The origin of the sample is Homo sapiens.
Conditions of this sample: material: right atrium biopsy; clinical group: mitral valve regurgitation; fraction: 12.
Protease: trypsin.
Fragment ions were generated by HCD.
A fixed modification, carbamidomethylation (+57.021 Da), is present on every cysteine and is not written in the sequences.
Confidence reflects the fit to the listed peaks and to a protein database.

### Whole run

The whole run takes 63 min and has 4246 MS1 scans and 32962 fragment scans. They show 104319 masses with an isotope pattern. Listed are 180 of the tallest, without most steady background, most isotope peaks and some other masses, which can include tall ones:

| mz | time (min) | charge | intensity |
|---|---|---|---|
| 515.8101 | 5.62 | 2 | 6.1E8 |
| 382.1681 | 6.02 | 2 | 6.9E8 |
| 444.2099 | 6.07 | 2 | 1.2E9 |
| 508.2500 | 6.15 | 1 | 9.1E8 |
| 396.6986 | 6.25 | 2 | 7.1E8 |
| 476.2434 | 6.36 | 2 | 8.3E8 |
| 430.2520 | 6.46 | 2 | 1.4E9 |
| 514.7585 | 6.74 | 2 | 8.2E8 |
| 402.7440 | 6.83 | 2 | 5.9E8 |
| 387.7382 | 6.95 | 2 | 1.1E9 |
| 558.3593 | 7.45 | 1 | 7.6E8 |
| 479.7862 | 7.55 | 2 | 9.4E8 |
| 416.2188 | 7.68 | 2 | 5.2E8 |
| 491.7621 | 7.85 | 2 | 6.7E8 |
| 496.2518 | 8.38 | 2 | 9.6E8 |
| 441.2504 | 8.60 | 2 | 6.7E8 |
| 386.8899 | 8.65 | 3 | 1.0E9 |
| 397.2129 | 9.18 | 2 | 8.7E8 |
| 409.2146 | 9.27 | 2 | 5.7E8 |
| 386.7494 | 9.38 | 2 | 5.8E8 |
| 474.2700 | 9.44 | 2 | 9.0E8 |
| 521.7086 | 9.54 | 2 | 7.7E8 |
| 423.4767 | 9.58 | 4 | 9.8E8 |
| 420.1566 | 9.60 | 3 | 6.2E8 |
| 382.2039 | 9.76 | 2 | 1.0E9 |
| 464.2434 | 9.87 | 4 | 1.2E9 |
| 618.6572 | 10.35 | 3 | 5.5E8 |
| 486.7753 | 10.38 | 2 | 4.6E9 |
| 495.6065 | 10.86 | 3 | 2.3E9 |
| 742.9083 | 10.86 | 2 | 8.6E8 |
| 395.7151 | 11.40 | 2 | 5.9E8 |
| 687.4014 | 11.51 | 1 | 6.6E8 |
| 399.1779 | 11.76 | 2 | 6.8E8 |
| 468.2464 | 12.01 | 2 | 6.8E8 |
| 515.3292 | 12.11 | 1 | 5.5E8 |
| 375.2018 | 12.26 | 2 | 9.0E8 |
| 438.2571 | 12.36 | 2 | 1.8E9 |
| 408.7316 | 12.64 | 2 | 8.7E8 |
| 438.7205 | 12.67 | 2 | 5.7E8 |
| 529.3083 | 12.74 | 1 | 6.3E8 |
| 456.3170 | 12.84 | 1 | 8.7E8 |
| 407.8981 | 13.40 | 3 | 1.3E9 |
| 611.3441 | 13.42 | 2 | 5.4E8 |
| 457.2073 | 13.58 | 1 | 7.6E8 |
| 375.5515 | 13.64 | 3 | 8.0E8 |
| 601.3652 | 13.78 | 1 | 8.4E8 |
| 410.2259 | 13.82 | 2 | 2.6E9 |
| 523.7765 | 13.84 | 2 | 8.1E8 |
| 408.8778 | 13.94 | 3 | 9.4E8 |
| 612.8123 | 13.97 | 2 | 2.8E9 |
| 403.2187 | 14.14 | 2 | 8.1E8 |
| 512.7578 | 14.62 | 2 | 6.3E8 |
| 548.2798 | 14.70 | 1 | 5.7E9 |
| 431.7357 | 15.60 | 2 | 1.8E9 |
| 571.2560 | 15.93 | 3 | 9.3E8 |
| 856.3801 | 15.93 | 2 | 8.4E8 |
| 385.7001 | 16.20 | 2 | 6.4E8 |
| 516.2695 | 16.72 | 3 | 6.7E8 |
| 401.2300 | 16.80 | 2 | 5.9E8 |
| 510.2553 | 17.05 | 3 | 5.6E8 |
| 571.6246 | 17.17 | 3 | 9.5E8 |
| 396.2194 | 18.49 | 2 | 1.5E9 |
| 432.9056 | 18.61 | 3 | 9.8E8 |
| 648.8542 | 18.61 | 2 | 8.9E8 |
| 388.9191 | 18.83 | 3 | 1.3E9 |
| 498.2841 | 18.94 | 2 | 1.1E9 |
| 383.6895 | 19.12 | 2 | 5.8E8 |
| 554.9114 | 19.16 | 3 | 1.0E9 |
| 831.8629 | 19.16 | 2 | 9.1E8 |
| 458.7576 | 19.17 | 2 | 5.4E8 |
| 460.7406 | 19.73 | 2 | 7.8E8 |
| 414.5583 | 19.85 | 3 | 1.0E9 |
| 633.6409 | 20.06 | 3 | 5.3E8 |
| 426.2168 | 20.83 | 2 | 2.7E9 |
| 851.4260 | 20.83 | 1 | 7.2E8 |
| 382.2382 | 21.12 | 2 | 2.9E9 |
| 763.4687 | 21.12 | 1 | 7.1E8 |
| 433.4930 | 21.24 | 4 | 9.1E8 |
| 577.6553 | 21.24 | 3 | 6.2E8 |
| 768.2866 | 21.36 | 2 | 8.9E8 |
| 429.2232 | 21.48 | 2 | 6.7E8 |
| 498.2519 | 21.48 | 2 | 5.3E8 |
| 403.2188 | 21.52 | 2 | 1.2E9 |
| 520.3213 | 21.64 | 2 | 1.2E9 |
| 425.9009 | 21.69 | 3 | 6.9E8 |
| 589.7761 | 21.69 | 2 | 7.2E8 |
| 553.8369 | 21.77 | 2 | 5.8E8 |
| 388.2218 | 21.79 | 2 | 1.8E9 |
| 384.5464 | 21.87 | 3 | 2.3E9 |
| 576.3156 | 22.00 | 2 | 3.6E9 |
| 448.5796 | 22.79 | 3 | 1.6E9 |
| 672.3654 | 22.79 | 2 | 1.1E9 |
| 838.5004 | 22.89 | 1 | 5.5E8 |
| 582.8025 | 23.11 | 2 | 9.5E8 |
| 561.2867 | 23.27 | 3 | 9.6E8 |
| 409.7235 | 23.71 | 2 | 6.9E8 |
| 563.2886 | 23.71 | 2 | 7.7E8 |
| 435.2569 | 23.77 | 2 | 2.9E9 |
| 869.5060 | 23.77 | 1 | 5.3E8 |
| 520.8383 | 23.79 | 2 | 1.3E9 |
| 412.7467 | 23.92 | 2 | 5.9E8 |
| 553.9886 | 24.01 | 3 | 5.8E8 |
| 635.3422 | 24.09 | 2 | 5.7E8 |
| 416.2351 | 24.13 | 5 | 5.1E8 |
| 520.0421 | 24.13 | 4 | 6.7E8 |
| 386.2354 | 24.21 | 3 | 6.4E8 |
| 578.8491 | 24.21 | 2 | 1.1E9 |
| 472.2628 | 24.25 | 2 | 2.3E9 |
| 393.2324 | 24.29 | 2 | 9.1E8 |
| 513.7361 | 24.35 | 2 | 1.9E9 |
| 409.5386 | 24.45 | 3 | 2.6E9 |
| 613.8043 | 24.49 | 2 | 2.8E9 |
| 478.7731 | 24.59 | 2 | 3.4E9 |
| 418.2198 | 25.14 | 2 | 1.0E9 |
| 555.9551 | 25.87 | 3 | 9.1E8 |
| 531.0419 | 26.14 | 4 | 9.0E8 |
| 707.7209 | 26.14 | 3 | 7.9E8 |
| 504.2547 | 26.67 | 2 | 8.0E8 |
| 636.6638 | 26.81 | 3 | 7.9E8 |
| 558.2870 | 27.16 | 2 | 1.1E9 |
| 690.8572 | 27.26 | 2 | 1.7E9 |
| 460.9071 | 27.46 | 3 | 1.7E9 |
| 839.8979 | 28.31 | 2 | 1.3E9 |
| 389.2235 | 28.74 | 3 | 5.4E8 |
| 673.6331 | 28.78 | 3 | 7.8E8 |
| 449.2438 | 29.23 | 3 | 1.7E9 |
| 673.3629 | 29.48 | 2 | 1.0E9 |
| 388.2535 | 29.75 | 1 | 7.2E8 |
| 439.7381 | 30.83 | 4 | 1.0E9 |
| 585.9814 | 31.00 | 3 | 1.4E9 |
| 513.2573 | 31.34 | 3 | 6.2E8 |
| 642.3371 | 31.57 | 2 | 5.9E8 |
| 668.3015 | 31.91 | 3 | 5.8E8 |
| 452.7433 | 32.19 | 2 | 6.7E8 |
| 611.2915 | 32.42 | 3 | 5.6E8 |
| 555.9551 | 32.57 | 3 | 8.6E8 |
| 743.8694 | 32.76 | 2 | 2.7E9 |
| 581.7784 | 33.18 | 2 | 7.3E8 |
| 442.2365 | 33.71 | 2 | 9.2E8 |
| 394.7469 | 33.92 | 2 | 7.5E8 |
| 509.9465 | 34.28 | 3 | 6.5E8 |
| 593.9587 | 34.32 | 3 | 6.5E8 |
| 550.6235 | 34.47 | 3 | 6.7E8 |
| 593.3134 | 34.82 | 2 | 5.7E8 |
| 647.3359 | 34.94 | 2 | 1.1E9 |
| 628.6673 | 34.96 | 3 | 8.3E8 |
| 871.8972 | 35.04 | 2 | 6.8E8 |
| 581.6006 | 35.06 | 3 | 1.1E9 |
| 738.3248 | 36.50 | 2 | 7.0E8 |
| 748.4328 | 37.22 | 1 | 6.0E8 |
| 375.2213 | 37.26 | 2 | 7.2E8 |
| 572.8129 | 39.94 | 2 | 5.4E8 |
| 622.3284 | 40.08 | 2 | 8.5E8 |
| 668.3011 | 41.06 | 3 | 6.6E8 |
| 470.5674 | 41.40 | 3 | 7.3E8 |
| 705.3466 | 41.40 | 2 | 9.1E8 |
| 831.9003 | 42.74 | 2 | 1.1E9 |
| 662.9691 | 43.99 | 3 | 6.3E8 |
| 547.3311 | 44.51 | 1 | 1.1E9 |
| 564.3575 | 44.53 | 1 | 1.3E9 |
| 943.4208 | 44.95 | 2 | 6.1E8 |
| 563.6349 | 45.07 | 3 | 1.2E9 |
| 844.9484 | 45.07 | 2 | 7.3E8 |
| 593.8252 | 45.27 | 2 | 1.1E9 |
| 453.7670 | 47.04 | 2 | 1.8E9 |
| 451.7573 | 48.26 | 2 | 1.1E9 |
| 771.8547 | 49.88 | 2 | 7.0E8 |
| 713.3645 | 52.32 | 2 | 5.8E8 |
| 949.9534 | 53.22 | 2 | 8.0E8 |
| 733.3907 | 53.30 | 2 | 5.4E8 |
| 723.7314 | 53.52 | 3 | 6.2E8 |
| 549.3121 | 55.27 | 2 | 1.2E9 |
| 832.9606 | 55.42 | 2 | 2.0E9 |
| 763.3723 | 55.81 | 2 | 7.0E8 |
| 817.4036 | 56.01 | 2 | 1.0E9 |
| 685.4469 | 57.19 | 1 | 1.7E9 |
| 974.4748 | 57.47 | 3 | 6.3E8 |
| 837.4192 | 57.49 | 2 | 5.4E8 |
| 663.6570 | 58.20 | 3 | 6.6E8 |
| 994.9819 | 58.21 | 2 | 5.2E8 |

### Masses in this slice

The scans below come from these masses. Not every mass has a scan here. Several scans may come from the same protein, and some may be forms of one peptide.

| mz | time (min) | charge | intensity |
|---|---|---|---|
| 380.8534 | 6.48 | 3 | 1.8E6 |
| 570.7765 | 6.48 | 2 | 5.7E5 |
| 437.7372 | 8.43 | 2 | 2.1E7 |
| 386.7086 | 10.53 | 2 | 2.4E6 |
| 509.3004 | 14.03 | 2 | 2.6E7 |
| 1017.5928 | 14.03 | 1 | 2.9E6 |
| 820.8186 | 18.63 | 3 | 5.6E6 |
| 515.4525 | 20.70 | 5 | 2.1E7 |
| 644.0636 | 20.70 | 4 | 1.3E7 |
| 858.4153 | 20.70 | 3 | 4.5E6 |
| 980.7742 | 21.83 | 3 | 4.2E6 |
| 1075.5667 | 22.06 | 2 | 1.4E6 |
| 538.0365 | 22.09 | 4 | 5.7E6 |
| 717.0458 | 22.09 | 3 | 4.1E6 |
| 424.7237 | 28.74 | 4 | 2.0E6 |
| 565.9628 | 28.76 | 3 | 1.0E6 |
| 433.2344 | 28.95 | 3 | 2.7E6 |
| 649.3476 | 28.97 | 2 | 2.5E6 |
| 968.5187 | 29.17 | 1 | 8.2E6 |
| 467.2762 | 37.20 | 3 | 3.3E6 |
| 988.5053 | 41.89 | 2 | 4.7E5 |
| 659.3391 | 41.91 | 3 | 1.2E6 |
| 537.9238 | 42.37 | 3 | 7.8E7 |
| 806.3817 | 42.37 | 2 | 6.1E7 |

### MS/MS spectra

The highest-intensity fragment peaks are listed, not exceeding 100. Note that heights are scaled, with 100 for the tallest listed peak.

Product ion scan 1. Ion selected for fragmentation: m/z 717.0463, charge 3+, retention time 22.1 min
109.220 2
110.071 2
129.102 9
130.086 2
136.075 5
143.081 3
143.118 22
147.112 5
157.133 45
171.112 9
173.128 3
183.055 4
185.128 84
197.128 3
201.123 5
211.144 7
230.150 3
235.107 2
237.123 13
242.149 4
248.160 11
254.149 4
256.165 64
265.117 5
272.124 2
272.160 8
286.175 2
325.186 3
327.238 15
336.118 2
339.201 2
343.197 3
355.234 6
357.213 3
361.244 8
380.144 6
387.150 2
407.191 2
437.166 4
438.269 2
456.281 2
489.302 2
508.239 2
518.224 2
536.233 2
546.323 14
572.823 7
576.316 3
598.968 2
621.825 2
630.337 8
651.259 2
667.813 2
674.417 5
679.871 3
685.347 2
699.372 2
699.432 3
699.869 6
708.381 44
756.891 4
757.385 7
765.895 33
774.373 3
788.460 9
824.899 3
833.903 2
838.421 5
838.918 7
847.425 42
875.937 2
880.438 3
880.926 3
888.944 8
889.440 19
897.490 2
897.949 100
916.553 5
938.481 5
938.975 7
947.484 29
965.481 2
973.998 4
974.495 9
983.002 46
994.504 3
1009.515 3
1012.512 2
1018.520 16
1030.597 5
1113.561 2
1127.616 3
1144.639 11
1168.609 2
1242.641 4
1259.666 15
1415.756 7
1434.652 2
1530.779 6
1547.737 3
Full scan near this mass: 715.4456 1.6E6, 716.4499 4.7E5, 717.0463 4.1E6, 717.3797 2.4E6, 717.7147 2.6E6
Top candidate: LAAVTYN(+0.98)GVDNNKNKGQLTK, 0.99
Source protein: Septin-7 (SEPTIN7, Q16181)
Explained peaks: y1 147.112; y2 248.160; y3 361.244; y4 489.302; y5 546.323; y6 674.417; y7 788.460; y8 916.553; y9 1030.597; y10 1144.639; y10++ 572.823; y11 1259.666; y11++ 630.337; y12++ 679.871; y13 1415.756; y13++ 708.381; y14 1530.779; y14++ 765.895; y15++ 847.425; y16++ 897.949; y17++ 947.484; y18++ 983.002; y19++ 1018.520; b2 185.128; b3 256.165; b4 355.234; b5 456.281; y1-H2O 129.102; y1-NH3 130.086; y2-H2O 230.150; y10-NH3 1127.616; y11-NH3 1242.641; y11-NH3++ 621.825; y13-H2O++ 699.372; y13-NH3++ 699.869; y14-H2O++ 756.891; y14-NH3++ 757.385; y15-H2O++ 838.421; y15-NH3++ 838.918; y16-H2O++ 888.944; y16-NH3++ 889.440; y17-H2O++ 938.481; y17-NH3++ 938.975; y18-H2O++ 973.998; y18-NH3++ 974.495; y19-H2O++ 1009.515; b5-H2O 438.269; a2 157.133; a4 327.238; internal AA 143.081; internal AV-CO 143.118; internal AV 171.112; internal VT-CO 173.128; internal VT 201.123; internal TY-CO 237.123; internal QL 242.149; internal AVT-H2O 254.149; internal TY 265.117; internal N(+0.98)GV 272.124; internal AVT 272.160; internal QLT-H2O 325.186; internal YN(+0.98)G 336.118; internal QLT 343.197; internal TYN(+0.98) 380.144; internal N(+0.98)GVD 387.150; internal TYN(+0.98)G 437.166; imm Y 136.075

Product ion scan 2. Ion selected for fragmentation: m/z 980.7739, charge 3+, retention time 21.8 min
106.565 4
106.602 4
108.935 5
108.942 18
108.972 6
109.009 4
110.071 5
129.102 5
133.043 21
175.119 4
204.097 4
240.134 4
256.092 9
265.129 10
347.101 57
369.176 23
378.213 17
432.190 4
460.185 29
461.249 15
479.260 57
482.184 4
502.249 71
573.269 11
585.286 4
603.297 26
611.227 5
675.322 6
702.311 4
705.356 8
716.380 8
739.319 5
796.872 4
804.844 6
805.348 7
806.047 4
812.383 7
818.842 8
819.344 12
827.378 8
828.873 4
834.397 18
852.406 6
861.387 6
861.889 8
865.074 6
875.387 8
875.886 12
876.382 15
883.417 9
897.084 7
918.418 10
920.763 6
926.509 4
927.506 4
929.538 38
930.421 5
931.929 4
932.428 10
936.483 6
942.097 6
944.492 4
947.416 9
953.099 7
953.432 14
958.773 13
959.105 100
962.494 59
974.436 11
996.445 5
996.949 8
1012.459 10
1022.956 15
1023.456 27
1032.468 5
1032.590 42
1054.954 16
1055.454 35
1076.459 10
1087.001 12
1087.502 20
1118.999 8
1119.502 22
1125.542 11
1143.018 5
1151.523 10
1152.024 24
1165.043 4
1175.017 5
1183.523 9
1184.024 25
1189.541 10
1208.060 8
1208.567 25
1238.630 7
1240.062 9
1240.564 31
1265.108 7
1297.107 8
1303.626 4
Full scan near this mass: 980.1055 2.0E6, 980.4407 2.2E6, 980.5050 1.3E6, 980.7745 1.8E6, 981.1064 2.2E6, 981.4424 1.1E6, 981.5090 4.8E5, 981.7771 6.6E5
Top candidate: DACIIEKGEEHCGHLIEAHKECM(+15.99)R selected as M+2, 0.99
Source protein: Cytochrome c oxidase copper chaperone (COX17, Q14061)
Explained peaks: y1 175.119; y3 482.184; y4 611.227; y5 739.319; y6 876.382; y7 947.416; y8 1076.459; y9 1189.541; y13++ 828.873; y17++ 1054.954; y18++ 1118.999; y19++ 1183.523; y20++ 1240.062; b3 347.101; b4 460.185; b5 573.269; b6 702.311; b14++ 818.842; b15++ 875.387; b16++ 931.929; b17++ 996.445; y5-CH4SO 675.322; y6-CH4SO 812.383; y7-CH4SO 883.417; y8-CH4SO 1012.459; y9-CH4SO 1125.542; y10-CH4SO 1238.630; y13-CH4SO++ 796.872; y18-CH4SO++ 1087.001; y19-CH4SO++ 1151.523; y19-NH3++ 1175.017; y20-CH4SO++ 1208.060; b18-H2O++ 1022.956; b18-NH3++ 1023.456; a4 432.190; p-CH4SO+++ 958.773; p-NH3+++ 974.436; imm H 110.071; imm C(cam) 133.043; b14++ 13C 819.344; b15++ 13C 875.886; b16++ 13C 932.428; p-CH4SO+++ 13C 959.105; b17++ 13C 996.949; y17++ 13C 1055.454; y18-CH4SO++ 13C 1087.502; y18++ 13C 1119.502; y19-CH4SO++ 13C 1152.024; y19++ 13C 1184.024; y20-CH4SO++ 13C 1208.567; y20++ 13C 1240.564

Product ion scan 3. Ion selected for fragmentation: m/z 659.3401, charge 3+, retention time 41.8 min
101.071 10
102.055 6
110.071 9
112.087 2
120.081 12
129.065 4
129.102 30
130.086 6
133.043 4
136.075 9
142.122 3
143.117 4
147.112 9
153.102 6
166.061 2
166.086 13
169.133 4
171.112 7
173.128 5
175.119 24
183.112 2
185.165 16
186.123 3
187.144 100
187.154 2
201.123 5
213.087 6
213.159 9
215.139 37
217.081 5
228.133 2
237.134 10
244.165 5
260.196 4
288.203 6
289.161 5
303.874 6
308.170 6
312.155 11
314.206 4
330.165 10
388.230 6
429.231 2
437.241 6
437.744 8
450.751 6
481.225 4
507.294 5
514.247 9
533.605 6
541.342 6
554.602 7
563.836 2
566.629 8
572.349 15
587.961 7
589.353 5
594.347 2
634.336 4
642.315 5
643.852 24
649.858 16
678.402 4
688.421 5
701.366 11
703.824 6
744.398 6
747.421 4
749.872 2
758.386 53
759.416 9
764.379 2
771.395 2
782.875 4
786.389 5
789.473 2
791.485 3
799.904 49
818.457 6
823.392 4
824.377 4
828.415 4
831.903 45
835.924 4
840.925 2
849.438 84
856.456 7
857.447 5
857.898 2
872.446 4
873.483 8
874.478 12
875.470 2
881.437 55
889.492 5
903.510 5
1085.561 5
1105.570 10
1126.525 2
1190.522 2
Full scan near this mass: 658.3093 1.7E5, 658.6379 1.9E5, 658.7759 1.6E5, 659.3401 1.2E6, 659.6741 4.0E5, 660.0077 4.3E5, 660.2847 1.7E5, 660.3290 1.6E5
Top candidate: TIVM(+15.99)NDCIIRGDLANVR, 0.99
Source protein: Dynactin subunit 5 (DCTN5, Q9BTE1)
Explained peaks: y1 175.119; y3 388.230; y5 572.349; y7 744.398; y8++ 450.751; y9++ 507.294; y10++ 563.836; y11++ 643.852; y12++ 701.366; y13++ 758.386; y14++ 831.903; y15++ 881.437; y15+++ 587.961; b2 215.139; b3 314.206; y13-NH3++ 749.872; y14-CH4SO++ 799.904; y14-NH3++ 823.392; y15-CH4SO++ 849.438; a2 187.144; internal IV-CO 185.165; internal IV 213.159; imm R-NH3 112.087; imm C(cam) 133.043

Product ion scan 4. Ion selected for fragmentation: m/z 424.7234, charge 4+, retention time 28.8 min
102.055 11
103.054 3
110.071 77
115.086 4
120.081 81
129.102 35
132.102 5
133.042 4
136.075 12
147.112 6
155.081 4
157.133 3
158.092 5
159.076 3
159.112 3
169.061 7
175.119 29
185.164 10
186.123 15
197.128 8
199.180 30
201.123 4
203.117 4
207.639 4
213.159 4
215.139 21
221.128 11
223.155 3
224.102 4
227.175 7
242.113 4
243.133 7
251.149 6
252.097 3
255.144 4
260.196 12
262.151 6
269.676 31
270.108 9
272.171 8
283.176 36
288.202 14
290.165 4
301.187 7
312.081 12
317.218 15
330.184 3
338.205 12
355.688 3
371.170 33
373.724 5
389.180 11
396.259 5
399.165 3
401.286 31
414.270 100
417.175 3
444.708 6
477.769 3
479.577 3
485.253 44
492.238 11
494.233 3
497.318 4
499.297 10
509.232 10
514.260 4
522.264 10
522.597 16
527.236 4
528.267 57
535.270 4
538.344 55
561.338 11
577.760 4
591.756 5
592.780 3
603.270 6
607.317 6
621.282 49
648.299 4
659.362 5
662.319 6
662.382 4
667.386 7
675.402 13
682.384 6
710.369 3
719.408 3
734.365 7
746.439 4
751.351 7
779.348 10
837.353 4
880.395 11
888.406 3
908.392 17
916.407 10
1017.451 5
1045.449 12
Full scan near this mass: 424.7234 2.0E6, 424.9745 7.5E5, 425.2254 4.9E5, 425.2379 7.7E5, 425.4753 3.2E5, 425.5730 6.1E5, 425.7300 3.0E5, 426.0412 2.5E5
Top candidate: LQ(+0.98)LRDYCAHHLIR, 0.98
Source protein: NADH dehydrogenase [ubiquinone] 1 beta subcomplex subunit 7 (NDUFB7, P17568)
Explained peaks: y1 175.119; y2 288.202; y3 401.286; y4 538.344; y4++ 269.676; y5 675.402; y5++ 338.205; y6 746.439; y6++ 373.724; y8++ 535.270; y9++ 592.780; y11+++ 485.253; y12+++ 528.267; b2 243.133; b10++ 648.299; y1-NH3 158.092; y10-NH3++ 662.319; a2 215.139; internal Q(+0.98)LRD 514.260; imm H 110.071; imm C(cam) 133.042; imm Y 136.075

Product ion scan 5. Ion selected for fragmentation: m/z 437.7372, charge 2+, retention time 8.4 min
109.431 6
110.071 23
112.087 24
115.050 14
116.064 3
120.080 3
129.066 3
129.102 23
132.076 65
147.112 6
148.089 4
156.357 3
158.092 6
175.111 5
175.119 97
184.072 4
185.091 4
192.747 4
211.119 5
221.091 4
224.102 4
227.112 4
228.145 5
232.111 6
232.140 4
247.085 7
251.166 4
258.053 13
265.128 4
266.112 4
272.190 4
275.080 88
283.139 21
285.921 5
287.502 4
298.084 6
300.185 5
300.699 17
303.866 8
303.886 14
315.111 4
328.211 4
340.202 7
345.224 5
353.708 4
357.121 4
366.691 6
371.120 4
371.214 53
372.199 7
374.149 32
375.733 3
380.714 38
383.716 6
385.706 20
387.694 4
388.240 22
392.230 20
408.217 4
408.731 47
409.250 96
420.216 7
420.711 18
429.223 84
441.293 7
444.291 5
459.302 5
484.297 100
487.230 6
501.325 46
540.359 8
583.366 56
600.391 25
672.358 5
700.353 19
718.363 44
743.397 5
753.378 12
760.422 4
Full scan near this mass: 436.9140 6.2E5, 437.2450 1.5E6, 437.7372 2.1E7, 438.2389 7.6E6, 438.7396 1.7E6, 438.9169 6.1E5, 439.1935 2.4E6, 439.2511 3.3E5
Top candidate: NCVIGRR, 0.99
Source protein: Dynactin subunit 5 (DCTN5, Q9BTE1)
Explained peaks: y1 175.119; y3 388.240; y4 501.325; y4++ 251.166; y5 600.391; y5++ 300.699; y6 760.422; y6++ 380.714; b2 275.080; b3 374.149; b4 487.230; b6 700.353; y1-NH3 158.092; y3-NH3 371.214; y4-NH3 484.297; y5-NH3 583.366; y6-NH3 743.397; y6-NH3++ 372.199; b2-NH3 258.053; b3-NH3 357.121; a2 247.085; a6 672.358; p-NH3++ 429.223; imm R-NH3 112.087

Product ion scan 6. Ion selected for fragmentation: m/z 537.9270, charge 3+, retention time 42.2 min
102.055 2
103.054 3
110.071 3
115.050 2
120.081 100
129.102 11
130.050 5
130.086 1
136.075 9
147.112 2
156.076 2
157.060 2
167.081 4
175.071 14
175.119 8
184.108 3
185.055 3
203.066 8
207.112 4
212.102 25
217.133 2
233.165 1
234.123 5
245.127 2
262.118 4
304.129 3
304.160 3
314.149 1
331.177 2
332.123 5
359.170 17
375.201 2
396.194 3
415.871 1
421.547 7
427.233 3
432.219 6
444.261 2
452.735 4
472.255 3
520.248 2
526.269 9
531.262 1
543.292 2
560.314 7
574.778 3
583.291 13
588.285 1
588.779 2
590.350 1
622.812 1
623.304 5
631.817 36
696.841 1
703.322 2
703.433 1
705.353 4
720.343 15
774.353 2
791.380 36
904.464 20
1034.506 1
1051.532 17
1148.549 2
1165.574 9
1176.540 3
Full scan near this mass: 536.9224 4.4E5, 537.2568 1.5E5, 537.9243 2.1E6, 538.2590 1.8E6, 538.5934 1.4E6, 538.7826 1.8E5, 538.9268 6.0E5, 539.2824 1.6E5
Top candidate: DSFPNFLACKQER, 0.90
Source protein: NADH dehydrogenase [ubiquinone] 1 beta subcomplex subunit 7 (NDUFB7, P17568)
Explained peaks: y1 175.119; y2 304.160; y3 432.219; y4 560.314; y5 720.343; y6 791.380; y6++ 396.194; y7 904.464; y7++ 452.735; y8 1051.532; y8++ 526.269; y9 1165.574; y9++ 583.291; y10++ 631.817; y10+++ 421.547; y11++ 705.353; b2 203.066; y4-NH3 543.292; y5-NH3 703.322; y6-NH3 774.353; y8-NH3 1034.506; y9-NH3 1148.549; y9-NH3++ 574.778; y10-H2O++ 622.812; y10-NH3++ 623.304; y11-NH3++ 696.841; b2-H2O 185.055; b3-H2O 332.123; a2 175.071; internal PN-CO 184.108; internal PN 212.102; internal FP-CO 217.133; internal NF-CO 234.123; internal FP 245.127; internal NF 262.118; internal FPN 359.170; internal NFL 375.201; internal PNFL 472.255; imm E 102.055; imm F 120.081

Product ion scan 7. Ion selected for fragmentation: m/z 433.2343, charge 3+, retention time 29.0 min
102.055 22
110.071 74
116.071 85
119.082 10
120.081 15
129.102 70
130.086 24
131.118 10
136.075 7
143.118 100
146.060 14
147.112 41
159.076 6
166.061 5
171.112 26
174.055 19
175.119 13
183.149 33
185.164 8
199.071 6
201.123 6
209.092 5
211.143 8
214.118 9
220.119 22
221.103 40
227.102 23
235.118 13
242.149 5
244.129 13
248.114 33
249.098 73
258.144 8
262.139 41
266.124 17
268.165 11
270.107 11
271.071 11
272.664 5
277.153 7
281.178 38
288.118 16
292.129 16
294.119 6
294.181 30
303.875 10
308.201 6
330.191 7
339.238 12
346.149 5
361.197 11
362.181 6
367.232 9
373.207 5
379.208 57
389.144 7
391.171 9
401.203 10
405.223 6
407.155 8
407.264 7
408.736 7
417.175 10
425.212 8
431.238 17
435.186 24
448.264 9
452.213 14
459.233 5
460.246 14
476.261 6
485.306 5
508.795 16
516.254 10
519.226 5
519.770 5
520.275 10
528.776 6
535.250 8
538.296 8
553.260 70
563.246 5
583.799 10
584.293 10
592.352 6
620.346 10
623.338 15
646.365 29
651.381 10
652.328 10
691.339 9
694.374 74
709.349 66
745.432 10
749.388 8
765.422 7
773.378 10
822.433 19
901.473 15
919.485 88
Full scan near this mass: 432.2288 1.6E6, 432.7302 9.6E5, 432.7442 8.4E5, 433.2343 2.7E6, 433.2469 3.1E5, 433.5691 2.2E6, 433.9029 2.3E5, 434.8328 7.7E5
Top candidate: LQHPLGVTW(+3.99)DK, 0.90
Source protein: NHL repeat-containing protein 2 (NHLRC2, Q8NBF2)
Explained peaks: y1 147.112; y2 262.139; y3 452.213; y4 553.260; y5 652.328; y6 709.349; y7 822.433; y8 919.485; y8++ 460.246; y9++ 528.776; b2 242.149; b3 379.208; b4 476.261; b6 646.365; b7 745.432; y1-H2O 129.102; y1-NH3 130.086; y2-H2O 244.129; y3-NH3 435.186; y4-H2O 535.250; y6-H2O 691.339; y8-H2O 901.473; y9-H2O++ 519.770; y10-H2O++ 583.799; y10-NH3++ 584.293; b3-H2O 361.197; b3-NH3 362.181; b4-NH3 459.233; a4 448.264; internal GVT 258.144; internal PLG 268.165; internal PLGV 367.232; internal TW(+3.99)D-H2O 389.144; internal HPLG 405.223; internal TW(+3.99)D 407.155; imm H 110.071

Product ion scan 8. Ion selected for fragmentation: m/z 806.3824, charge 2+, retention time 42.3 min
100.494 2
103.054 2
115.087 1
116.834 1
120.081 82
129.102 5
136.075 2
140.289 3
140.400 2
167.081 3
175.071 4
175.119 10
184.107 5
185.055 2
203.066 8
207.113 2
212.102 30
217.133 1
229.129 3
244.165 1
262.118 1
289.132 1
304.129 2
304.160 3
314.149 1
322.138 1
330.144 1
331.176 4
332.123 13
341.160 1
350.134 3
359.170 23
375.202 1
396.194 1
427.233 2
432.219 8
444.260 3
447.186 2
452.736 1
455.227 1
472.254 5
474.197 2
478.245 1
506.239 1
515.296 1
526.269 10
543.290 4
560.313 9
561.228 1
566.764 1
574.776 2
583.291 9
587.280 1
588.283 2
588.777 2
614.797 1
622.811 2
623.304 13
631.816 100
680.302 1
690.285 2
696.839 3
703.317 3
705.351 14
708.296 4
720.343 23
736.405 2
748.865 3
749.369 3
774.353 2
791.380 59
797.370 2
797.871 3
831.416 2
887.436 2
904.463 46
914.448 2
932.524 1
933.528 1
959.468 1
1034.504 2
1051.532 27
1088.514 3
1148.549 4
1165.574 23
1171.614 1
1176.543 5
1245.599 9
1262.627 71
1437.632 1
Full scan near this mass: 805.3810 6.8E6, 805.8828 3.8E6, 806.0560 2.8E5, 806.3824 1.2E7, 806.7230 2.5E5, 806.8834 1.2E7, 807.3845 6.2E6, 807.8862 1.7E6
Same neutral mass as scan 6, at another charge and at about the same time. Shared peaks include scan 6's y7, y7++, y8, y8++, y9, y9++, y10++ and y11++.
Top candidate: DSFPNFLACKQER, 0.99
Source protein: NADH dehydrogenase [ubiquinone] 1 beta subcomplex subunit 7 (NDUFB7, P17568)
Explained peaks: y1 175.119; y2 304.160; y3 432.219; y4 560.313; y5 720.343; y6 791.380; y6++ 396.194; y7 904.463; y7++ 452.736; y8 1051.532; y8++ 526.269; y9 1165.574; y9++ 583.291; y10 1262.627; y10++ 631.816; y11++ 705.351; y12++ 748.865; b2 203.066; b3 350.134; b4 447.186; b5 561.228; b6 708.296; b12 1437.632; y4-NH3 543.290; y5-NH3 703.317; y6-NH3 774.353; y7-NH3 887.436; y8-NH3 1034.504; y9-NH3 1148.549; y9-NH3++ 574.776; y10-NH3 1245.599; y10-H2O++ 622.811; y10-NH3++ 623.304; y11-NH3++ 696.839; b2-H2O 185.055; b3-H2O 332.123; b6-H2O 690.285; a2 175.071; a3 322.138; a6 680.302; p-H2O++ 797.370; p-NH3++ 797.871; internal PN-CO 184.107; internal PN 212.102; internal NF 262.118; internal CK 289.132; internal FPN 359.170; internal NFL 375.202; internal PNFL 472.254; internal FPNF 506.239; imm F 120.081; y12++ 13C 749.369

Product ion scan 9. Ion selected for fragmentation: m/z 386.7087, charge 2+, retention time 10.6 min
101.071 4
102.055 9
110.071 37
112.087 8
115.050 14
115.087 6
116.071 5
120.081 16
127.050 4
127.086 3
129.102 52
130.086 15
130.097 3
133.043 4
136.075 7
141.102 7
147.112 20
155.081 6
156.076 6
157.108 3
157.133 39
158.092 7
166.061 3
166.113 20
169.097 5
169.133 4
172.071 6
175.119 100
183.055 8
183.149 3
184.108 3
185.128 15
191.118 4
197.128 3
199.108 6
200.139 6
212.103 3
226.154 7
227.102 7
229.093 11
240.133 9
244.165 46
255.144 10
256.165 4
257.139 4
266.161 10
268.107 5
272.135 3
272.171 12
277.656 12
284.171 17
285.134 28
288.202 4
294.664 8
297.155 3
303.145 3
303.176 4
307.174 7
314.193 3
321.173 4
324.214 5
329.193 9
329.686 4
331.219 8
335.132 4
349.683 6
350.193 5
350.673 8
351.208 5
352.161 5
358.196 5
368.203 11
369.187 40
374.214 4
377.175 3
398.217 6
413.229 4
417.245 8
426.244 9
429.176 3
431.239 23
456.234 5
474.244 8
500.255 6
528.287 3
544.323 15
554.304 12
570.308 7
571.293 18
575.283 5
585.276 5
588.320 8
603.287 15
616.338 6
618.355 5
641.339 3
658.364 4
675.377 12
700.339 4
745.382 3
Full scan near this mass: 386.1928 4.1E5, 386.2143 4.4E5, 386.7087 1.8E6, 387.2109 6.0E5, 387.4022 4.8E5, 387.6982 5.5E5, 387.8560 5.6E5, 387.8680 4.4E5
Top candidate: GGNIFHK, 0.95
Source protein: Intercellular adhesion molecule 2 (ICAM2, P13598)
Explained peaks: y1 147.112; y2 284.171; y3 431.239; y4 544.323; y5 658.364; y5++ 329.686; y6++ 358.196; b2 115.050; b3 229.093; y1-H2O 129.102; y1-NH3 130.086; y2-H2O 266.161; y3-H2O 413.229; y5-NH3 641.339; y5-NH3++ 321.173; y6-NH3++ 349.683; imm H 110.071; imm F 120.081

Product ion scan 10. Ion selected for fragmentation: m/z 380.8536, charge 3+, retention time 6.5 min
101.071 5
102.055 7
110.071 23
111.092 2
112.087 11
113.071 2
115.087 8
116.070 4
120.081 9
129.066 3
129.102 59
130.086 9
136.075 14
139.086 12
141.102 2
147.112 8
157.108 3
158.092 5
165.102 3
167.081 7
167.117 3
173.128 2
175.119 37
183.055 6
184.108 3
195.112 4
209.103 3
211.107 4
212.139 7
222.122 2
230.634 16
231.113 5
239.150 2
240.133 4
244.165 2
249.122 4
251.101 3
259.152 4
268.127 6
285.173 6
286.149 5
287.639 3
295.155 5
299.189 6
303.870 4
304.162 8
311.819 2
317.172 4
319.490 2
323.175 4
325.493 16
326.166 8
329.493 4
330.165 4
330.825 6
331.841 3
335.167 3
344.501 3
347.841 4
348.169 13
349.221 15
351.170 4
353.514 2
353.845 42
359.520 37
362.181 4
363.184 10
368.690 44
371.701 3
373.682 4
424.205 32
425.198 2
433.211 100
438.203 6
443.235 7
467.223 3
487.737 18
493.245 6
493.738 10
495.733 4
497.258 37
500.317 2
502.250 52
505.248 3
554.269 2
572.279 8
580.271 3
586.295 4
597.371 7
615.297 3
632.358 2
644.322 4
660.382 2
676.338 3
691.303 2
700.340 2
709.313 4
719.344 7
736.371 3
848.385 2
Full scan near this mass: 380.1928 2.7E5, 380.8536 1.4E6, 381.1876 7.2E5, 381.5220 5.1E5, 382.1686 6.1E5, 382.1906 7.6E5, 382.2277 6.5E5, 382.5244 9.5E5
Top candidate: M(+15.99)KEFERER, 0.99
Source protein: NADH dehydrogenase [ubiquinone] 1 beta subcomplex subunit 7 (NDUFB7, P17568)
Explained peaks: y1 175.119; y2 304.162; y3++ 230.634; y4++ 295.155; y5 736.371; y5++ 368.690; y6++ 433.211; y7++ 497.258; y7+++ 331.841; y1-H2O 157.108; y1-NH3 158.092; y2-H2O 286.149; y3-NH3 443.235; y3-NH3++ 222.122; y4-NH3 572.279; y5-NH3 719.344; y6-NH3 848.385; y6-H2O++ 424.205; b2-CH4SO 212.139; p-CH4SO+++ 359.520; imm E 102.055; imm R-NH3 112.087; imm F 120.081

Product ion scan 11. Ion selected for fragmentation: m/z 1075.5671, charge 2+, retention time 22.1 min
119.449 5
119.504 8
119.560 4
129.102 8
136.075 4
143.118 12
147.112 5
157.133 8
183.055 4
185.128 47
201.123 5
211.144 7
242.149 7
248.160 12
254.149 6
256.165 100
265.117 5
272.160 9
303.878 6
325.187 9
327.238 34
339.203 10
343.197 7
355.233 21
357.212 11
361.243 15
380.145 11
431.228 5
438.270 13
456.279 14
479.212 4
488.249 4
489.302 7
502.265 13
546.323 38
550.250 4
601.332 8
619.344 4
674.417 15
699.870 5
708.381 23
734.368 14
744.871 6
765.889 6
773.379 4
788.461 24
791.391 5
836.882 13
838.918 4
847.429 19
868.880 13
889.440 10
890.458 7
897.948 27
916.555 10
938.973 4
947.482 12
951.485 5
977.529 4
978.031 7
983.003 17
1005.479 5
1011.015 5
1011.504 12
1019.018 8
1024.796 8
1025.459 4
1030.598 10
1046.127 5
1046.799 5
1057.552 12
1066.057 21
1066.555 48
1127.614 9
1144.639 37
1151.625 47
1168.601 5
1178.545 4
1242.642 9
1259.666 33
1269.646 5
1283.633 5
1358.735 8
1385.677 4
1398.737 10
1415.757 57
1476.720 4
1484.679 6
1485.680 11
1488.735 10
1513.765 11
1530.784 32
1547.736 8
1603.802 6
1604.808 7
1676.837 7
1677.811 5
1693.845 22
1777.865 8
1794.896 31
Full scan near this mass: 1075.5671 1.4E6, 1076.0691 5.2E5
Top candidate: LAAVTYN(+0.98)GVDNNKNKGQLTK selected as M+1, 0.90
Source protein: Septin-7 (SEPTIN7, Q16181)
Explained peaks: y1 147.112; y2 248.160; y3 361.243; y4 489.302; y5 546.323; y6 674.417; y7 788.461; y8 916.555; y9 1030.598; y10 1144.639; y11 1259.666; y12 1358.735; y13 1415.757; y13++ 708.381; y14 1530.784; y14++ 765.889; y15 1693.845; y15++ 847.429; y16 1794.896; y16++ 897.948; y17++ 947.482; y18++ 983.003; b2 185.128; b3 256.165; b4 355.233; b5 456.279; b6 619.344; b7 734.368; b8 791.391; b9 890.458; b10 1005.479; b15 1603.802; b18++ 951.485; y1-H2O 129.102; y10-NH3 1127.614; y11-NH3 1242.642; y13-NH3 1398.737; y13-NH3++ 699.870; y14-NH3 1513.765; y15-NH3++ 838.918; y16-NH3 1777.865; y16-NH3++ 889.440; y17-NH3++ 938.973; b5-H2O 438.270; b6-H2O 601.332; b8-H2O 773.379; a2 157.133; a4 327.238; p-H2O++ 1066.057; p-NH3++ 1066.555; internal VT 201.123; internal QL 242.149; internal AVT-H2O 254.149; internal TY 265.117; internal AVT 272.160; internal QLT-H2O 325.187; internal QLT 343.197; internal TYN(+0.98) 380.145; internal VTYN(+0.98) 479.212; imm Y 136.075; b15 13C 1604.808

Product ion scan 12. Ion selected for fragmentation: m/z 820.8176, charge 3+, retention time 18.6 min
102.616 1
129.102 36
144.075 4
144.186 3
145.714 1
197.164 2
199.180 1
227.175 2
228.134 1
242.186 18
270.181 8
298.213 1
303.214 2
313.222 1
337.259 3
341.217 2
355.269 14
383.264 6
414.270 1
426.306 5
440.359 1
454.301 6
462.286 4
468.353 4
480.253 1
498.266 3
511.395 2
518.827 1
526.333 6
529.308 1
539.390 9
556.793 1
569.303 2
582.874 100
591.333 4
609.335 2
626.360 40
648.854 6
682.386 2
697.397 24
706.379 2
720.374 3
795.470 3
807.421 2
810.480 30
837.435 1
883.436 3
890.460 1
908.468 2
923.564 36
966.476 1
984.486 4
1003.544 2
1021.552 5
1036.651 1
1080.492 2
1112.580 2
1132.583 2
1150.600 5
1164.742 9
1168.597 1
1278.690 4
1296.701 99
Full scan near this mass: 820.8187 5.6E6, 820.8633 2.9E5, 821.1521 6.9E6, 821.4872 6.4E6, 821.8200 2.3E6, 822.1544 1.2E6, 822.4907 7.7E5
Top candidate: QAQIEVVPSASALIIKALKEPPR selected as M+2, 0.50; or anything else, 0.50
Source protein: Large ribosomal subunit protein uL11 (RPL12, P30050), if the peptide is right
Explained peaks: y4 498.266; y5 626.360; y7 810.480; y9++ 526.333; y10 1164.742; y10++ 582.874; y4-H2O 480.253; y5-NH3 609.335; internal ALI 298.213; internal IKA 313.222; internal IIK 355.269; internal IIKA 426.306; internal LIIK 468.353

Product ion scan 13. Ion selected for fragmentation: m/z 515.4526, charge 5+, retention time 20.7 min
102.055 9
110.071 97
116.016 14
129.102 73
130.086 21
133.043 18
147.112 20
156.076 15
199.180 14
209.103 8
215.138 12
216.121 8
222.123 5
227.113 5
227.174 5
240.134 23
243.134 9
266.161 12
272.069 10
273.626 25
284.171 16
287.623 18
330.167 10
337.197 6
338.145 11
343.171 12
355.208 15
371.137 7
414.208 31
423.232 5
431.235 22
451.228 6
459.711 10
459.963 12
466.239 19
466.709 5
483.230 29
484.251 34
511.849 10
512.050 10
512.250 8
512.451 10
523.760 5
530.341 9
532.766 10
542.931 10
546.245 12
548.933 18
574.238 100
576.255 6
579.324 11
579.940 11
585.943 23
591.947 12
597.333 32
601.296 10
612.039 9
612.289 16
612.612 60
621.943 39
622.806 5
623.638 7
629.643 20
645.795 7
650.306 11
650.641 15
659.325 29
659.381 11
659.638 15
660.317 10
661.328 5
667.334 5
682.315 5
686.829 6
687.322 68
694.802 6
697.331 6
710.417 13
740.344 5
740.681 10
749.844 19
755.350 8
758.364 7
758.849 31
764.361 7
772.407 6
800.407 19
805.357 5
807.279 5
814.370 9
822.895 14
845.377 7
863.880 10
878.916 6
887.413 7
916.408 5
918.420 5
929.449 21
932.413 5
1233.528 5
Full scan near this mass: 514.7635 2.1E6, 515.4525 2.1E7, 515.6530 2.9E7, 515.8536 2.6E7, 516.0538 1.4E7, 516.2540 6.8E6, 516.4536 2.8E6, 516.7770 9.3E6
Top candidate: ARDACIIEKGEEHCGHLIEAHK, 0.99
Source protein: Cytochrome c oxidase copper chaperone (COX17, Q14061)
Explained peaks: y1 147.112; y2 284.171; y3 355.208; y4 484.251; y5 597.333; y6 710.417; y9++ 532.766; y10++ 601.296; y13++ 758.849; y14++ 822.895; y14+++ 548.933; y15++ 887.413; y15+++ 591.947; y16+++ 629.643; y17+++ 667.334; b3 343.171; b4 414.208; b5 574.238; b5++ 287.623; b6 687.322; b7 800.407; b8 929.449; b12++ 686.829; b13++ 755.350; b15++ 863.880; b15+++ 576.255; b16++ 932.413; b16+++ 621.943; b17+++ 659.638; b18+++ 697.331; b19+++ 740.344; y1-H2O 129.102; y1-NH3 130.086; y2-H2O 266.161; y3-H2O 337.197; y4-H2O 466.239; y5-H2O 579.324; y9-H2O++ 523.760; y13-H2O++ 749.844; a5 546.245; a6 659.325; a7 772.407; p-H2O^5 511.849; p-NH3^5 512.050; internal II-CO 199.180; internal AH 209.103; internal IE-CO 215.138; internal II 227.174; internal IE 243.134; internal EAH 338.145; internal IEAH 451.228; imm E 102.055; imm H 110.071; imm C(cam) 133.043; p-NH3^5 13C 512.250; p-NH3^5 13C2 512.451; b19+++ 13C 740.681

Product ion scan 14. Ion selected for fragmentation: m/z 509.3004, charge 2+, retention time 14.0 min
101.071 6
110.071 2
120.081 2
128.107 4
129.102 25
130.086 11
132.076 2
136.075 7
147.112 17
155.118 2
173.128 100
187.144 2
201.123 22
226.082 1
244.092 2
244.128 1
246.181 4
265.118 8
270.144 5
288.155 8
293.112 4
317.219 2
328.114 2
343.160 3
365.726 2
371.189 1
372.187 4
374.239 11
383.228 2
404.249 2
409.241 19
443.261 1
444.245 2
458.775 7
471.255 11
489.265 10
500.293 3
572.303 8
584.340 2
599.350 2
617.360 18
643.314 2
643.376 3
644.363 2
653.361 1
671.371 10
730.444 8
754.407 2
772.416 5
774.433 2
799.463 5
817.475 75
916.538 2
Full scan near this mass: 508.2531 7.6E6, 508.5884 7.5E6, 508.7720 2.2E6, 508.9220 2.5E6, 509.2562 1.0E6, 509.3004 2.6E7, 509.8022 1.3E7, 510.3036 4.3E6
Top candidate: TVSLKDGAVK, 0.99
Source protein: NHL repeat-containing protein 2 (NHLRC2, Q8NBF2)
Explained peaks: y1 147.112; y2 246.181; y3 317.219; y4 374.239; y5 489.265; y6 617.360; y7 730.444; y7++ 365.726; y8 817.475; y8++ 409.241; y9 916.538; y9++ 458.775; b2 201.123; b3 288.155; b6 644.363; b8 772.416; y1-H2O 129.102; y1-NH3 130.086; y5-H2O 471.255; y6-H2O 599.350; y8-H2O 799.463; b3-H2O 270.144; b4-H2O 383.228; b8-H2O 754.407; a2 173.128; p-H2O++ 500.293; internal DGA 244.092; internal KD 244.128; internal DGAV 343.160; internal KDGA 372.187; internal SLKD 444.245

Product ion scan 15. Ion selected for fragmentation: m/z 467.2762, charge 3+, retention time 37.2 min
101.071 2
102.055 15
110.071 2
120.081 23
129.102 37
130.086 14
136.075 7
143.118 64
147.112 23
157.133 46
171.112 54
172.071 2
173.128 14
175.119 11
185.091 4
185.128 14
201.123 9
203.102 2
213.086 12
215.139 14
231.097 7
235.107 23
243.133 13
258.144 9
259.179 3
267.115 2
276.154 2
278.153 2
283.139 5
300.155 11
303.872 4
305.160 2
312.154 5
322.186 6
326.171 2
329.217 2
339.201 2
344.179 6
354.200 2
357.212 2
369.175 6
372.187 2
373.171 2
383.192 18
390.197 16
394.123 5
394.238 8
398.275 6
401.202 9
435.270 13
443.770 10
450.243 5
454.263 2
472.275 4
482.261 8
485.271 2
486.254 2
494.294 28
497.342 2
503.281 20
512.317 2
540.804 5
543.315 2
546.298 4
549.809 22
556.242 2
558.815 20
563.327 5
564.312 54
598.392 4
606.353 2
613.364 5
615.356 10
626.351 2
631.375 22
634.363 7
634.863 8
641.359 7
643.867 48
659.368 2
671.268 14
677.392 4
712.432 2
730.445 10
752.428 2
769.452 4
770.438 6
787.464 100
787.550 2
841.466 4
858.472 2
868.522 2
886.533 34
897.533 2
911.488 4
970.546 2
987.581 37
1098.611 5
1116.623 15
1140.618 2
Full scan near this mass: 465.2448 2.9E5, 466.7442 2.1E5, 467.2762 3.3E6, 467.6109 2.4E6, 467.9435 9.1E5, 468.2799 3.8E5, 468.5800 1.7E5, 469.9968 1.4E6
Top candidate: IGLETVGVKINEK, 0.99
Source protein: Thioredoxin reductase 1, cytoplasmic (TXNRD1, Q16881)
Explained peaks: y1 147.112; y2 276.154; y3 390.197; y4 503.281; y5 631.375; y6 730.445; y7 787.464; y7++ 394.238; y8 886.533; y8++ 443.770; y9 987.581; y9++ 494.294; y10 1116.623; y10++ 558.815; y11++ 615.356; y12++ 643.867; b2 171.112; b9 897.533; y1-H2O 129.102; y1-NH3 130.086; y2-H2O 258.144; y3-H2O 372.187; y3-NH3 373.171; y4-H2O 485.271; y4-NH3 486.254; y6-H2O 712.432; y6-NH3++ 357.212; y7-NH3 770.438; y8-H2O 868.522; y9-NH3 970.546; y10-H2O 1098.611; y10-H2O++ 549.809; y11-H2O++ 606.353; y12-H2O++ 634.863; a2 143.118; internal TV-CO 173.128; internal TV 201.123; internal ET-CO 203.102; internal ET-H2O 213.086; internal LE-CO 215.139; internal ET 231.097; internal LE 243.133; internal GLE 300.155; internal LET-H2O 326.171; internal LET 344.179; internal GVKI 398.275; internal GLET 401.202; imm E 102.055

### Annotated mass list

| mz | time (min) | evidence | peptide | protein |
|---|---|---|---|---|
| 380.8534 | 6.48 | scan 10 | M(+15.99)KEFERER | NDUFB7 |
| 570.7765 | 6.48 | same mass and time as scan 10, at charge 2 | M(+15.99)KEFERER | NDUFB7 |
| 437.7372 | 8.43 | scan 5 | NCVIGRR | DCTN5 |
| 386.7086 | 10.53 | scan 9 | GGNIFHK | ICAM2 |
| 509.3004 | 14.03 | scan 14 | TVSLKDGAVK | NHLRC2 |
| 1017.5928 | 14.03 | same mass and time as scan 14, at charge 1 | TVSLKDGAVK | NHLRC2 |
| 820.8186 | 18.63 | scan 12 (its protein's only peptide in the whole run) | QAQIEVVPSASALIIKALKEPPR selected as M+2 (uncertain) | RPL12, if the peptide is right (rests on one peptide) |
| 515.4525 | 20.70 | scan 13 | ARDACIIEKGEEHCGHLIEAHK | COX17 |
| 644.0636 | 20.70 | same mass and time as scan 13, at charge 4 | ARDACIIEKGEEHCGHLIEAHK | COX17 |
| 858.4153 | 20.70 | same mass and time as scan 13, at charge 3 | ARDACIIEKGEEHCGHLIEAHK | COX17 |
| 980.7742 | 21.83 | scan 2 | DACIIEKGEEHCGHLIEAHKECM(+15.99)R selected as M+2 | COX17 |
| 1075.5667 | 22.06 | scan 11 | LAAVTYN(+0.98)GVDNNKNKGQLTK selected as M+1 | SEPTIN7 |
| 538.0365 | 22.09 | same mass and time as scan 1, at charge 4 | LAAVTYN(+0.98)GVDNNKNKGQLTK | SEPTIN7 |
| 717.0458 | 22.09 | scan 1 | LAAVTYN(+0.98)GVDNNKNKGQLTK | SEPTIN7 |
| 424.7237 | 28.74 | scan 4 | LQ(+0.98)LRDYCAHHLIR | NDUFB7 |
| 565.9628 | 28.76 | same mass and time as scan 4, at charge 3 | LQ(+0.98)LRDYCAHHLIR | NDUFB7 |
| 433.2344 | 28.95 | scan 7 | LQHPLGVTW(+3.99)DK | NHLRC2 |
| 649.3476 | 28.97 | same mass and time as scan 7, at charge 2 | LQHPLGVTW(+3.99)DK | NHLRC2 |
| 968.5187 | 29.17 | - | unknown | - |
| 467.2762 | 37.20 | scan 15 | IGLETVGVKINEK | TXNRD1 |
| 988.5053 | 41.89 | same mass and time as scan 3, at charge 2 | TIVM(+15.99)NDCIIRGDLANVR | DCTN5 |
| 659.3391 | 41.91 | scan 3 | TIVM(+15.99)NDCIIRGDLANVR | DCTN5 |
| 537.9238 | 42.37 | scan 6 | DSFPNFLACKQER | NDUFB7 |
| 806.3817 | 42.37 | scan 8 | DSFPNFLACKQER | NDUFB7 |

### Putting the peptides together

- Scans 2 and 13: 2 peptides of Cytochrome c oxidase copper chaperone (COX17, Q14061). These scans cover residues 32-57 of its 63 residues.
- Scans 3 and 5: 2 peptides of Dynactin subunit 5 (DCTN5, Q9BTE1). These scans cover residues 40-56 and 113-119 of its 182 residues.
- Scans 4, 6, 8 and 10: 3 peptides of NADH dehydrogenase [ubiquinone] 1 beta subcomplex subunit 7 (NDUFB7, P17568). These scans cover residues 53-65, 72-84 and 99-106 of its 137 residues.
- Scans 7 and 14: 2 peptides of NHL repeat-containing protein 2 (NHLRC2, Q8NBF2). These scans cover residues 438-447 and 474-484 of its 726 residues.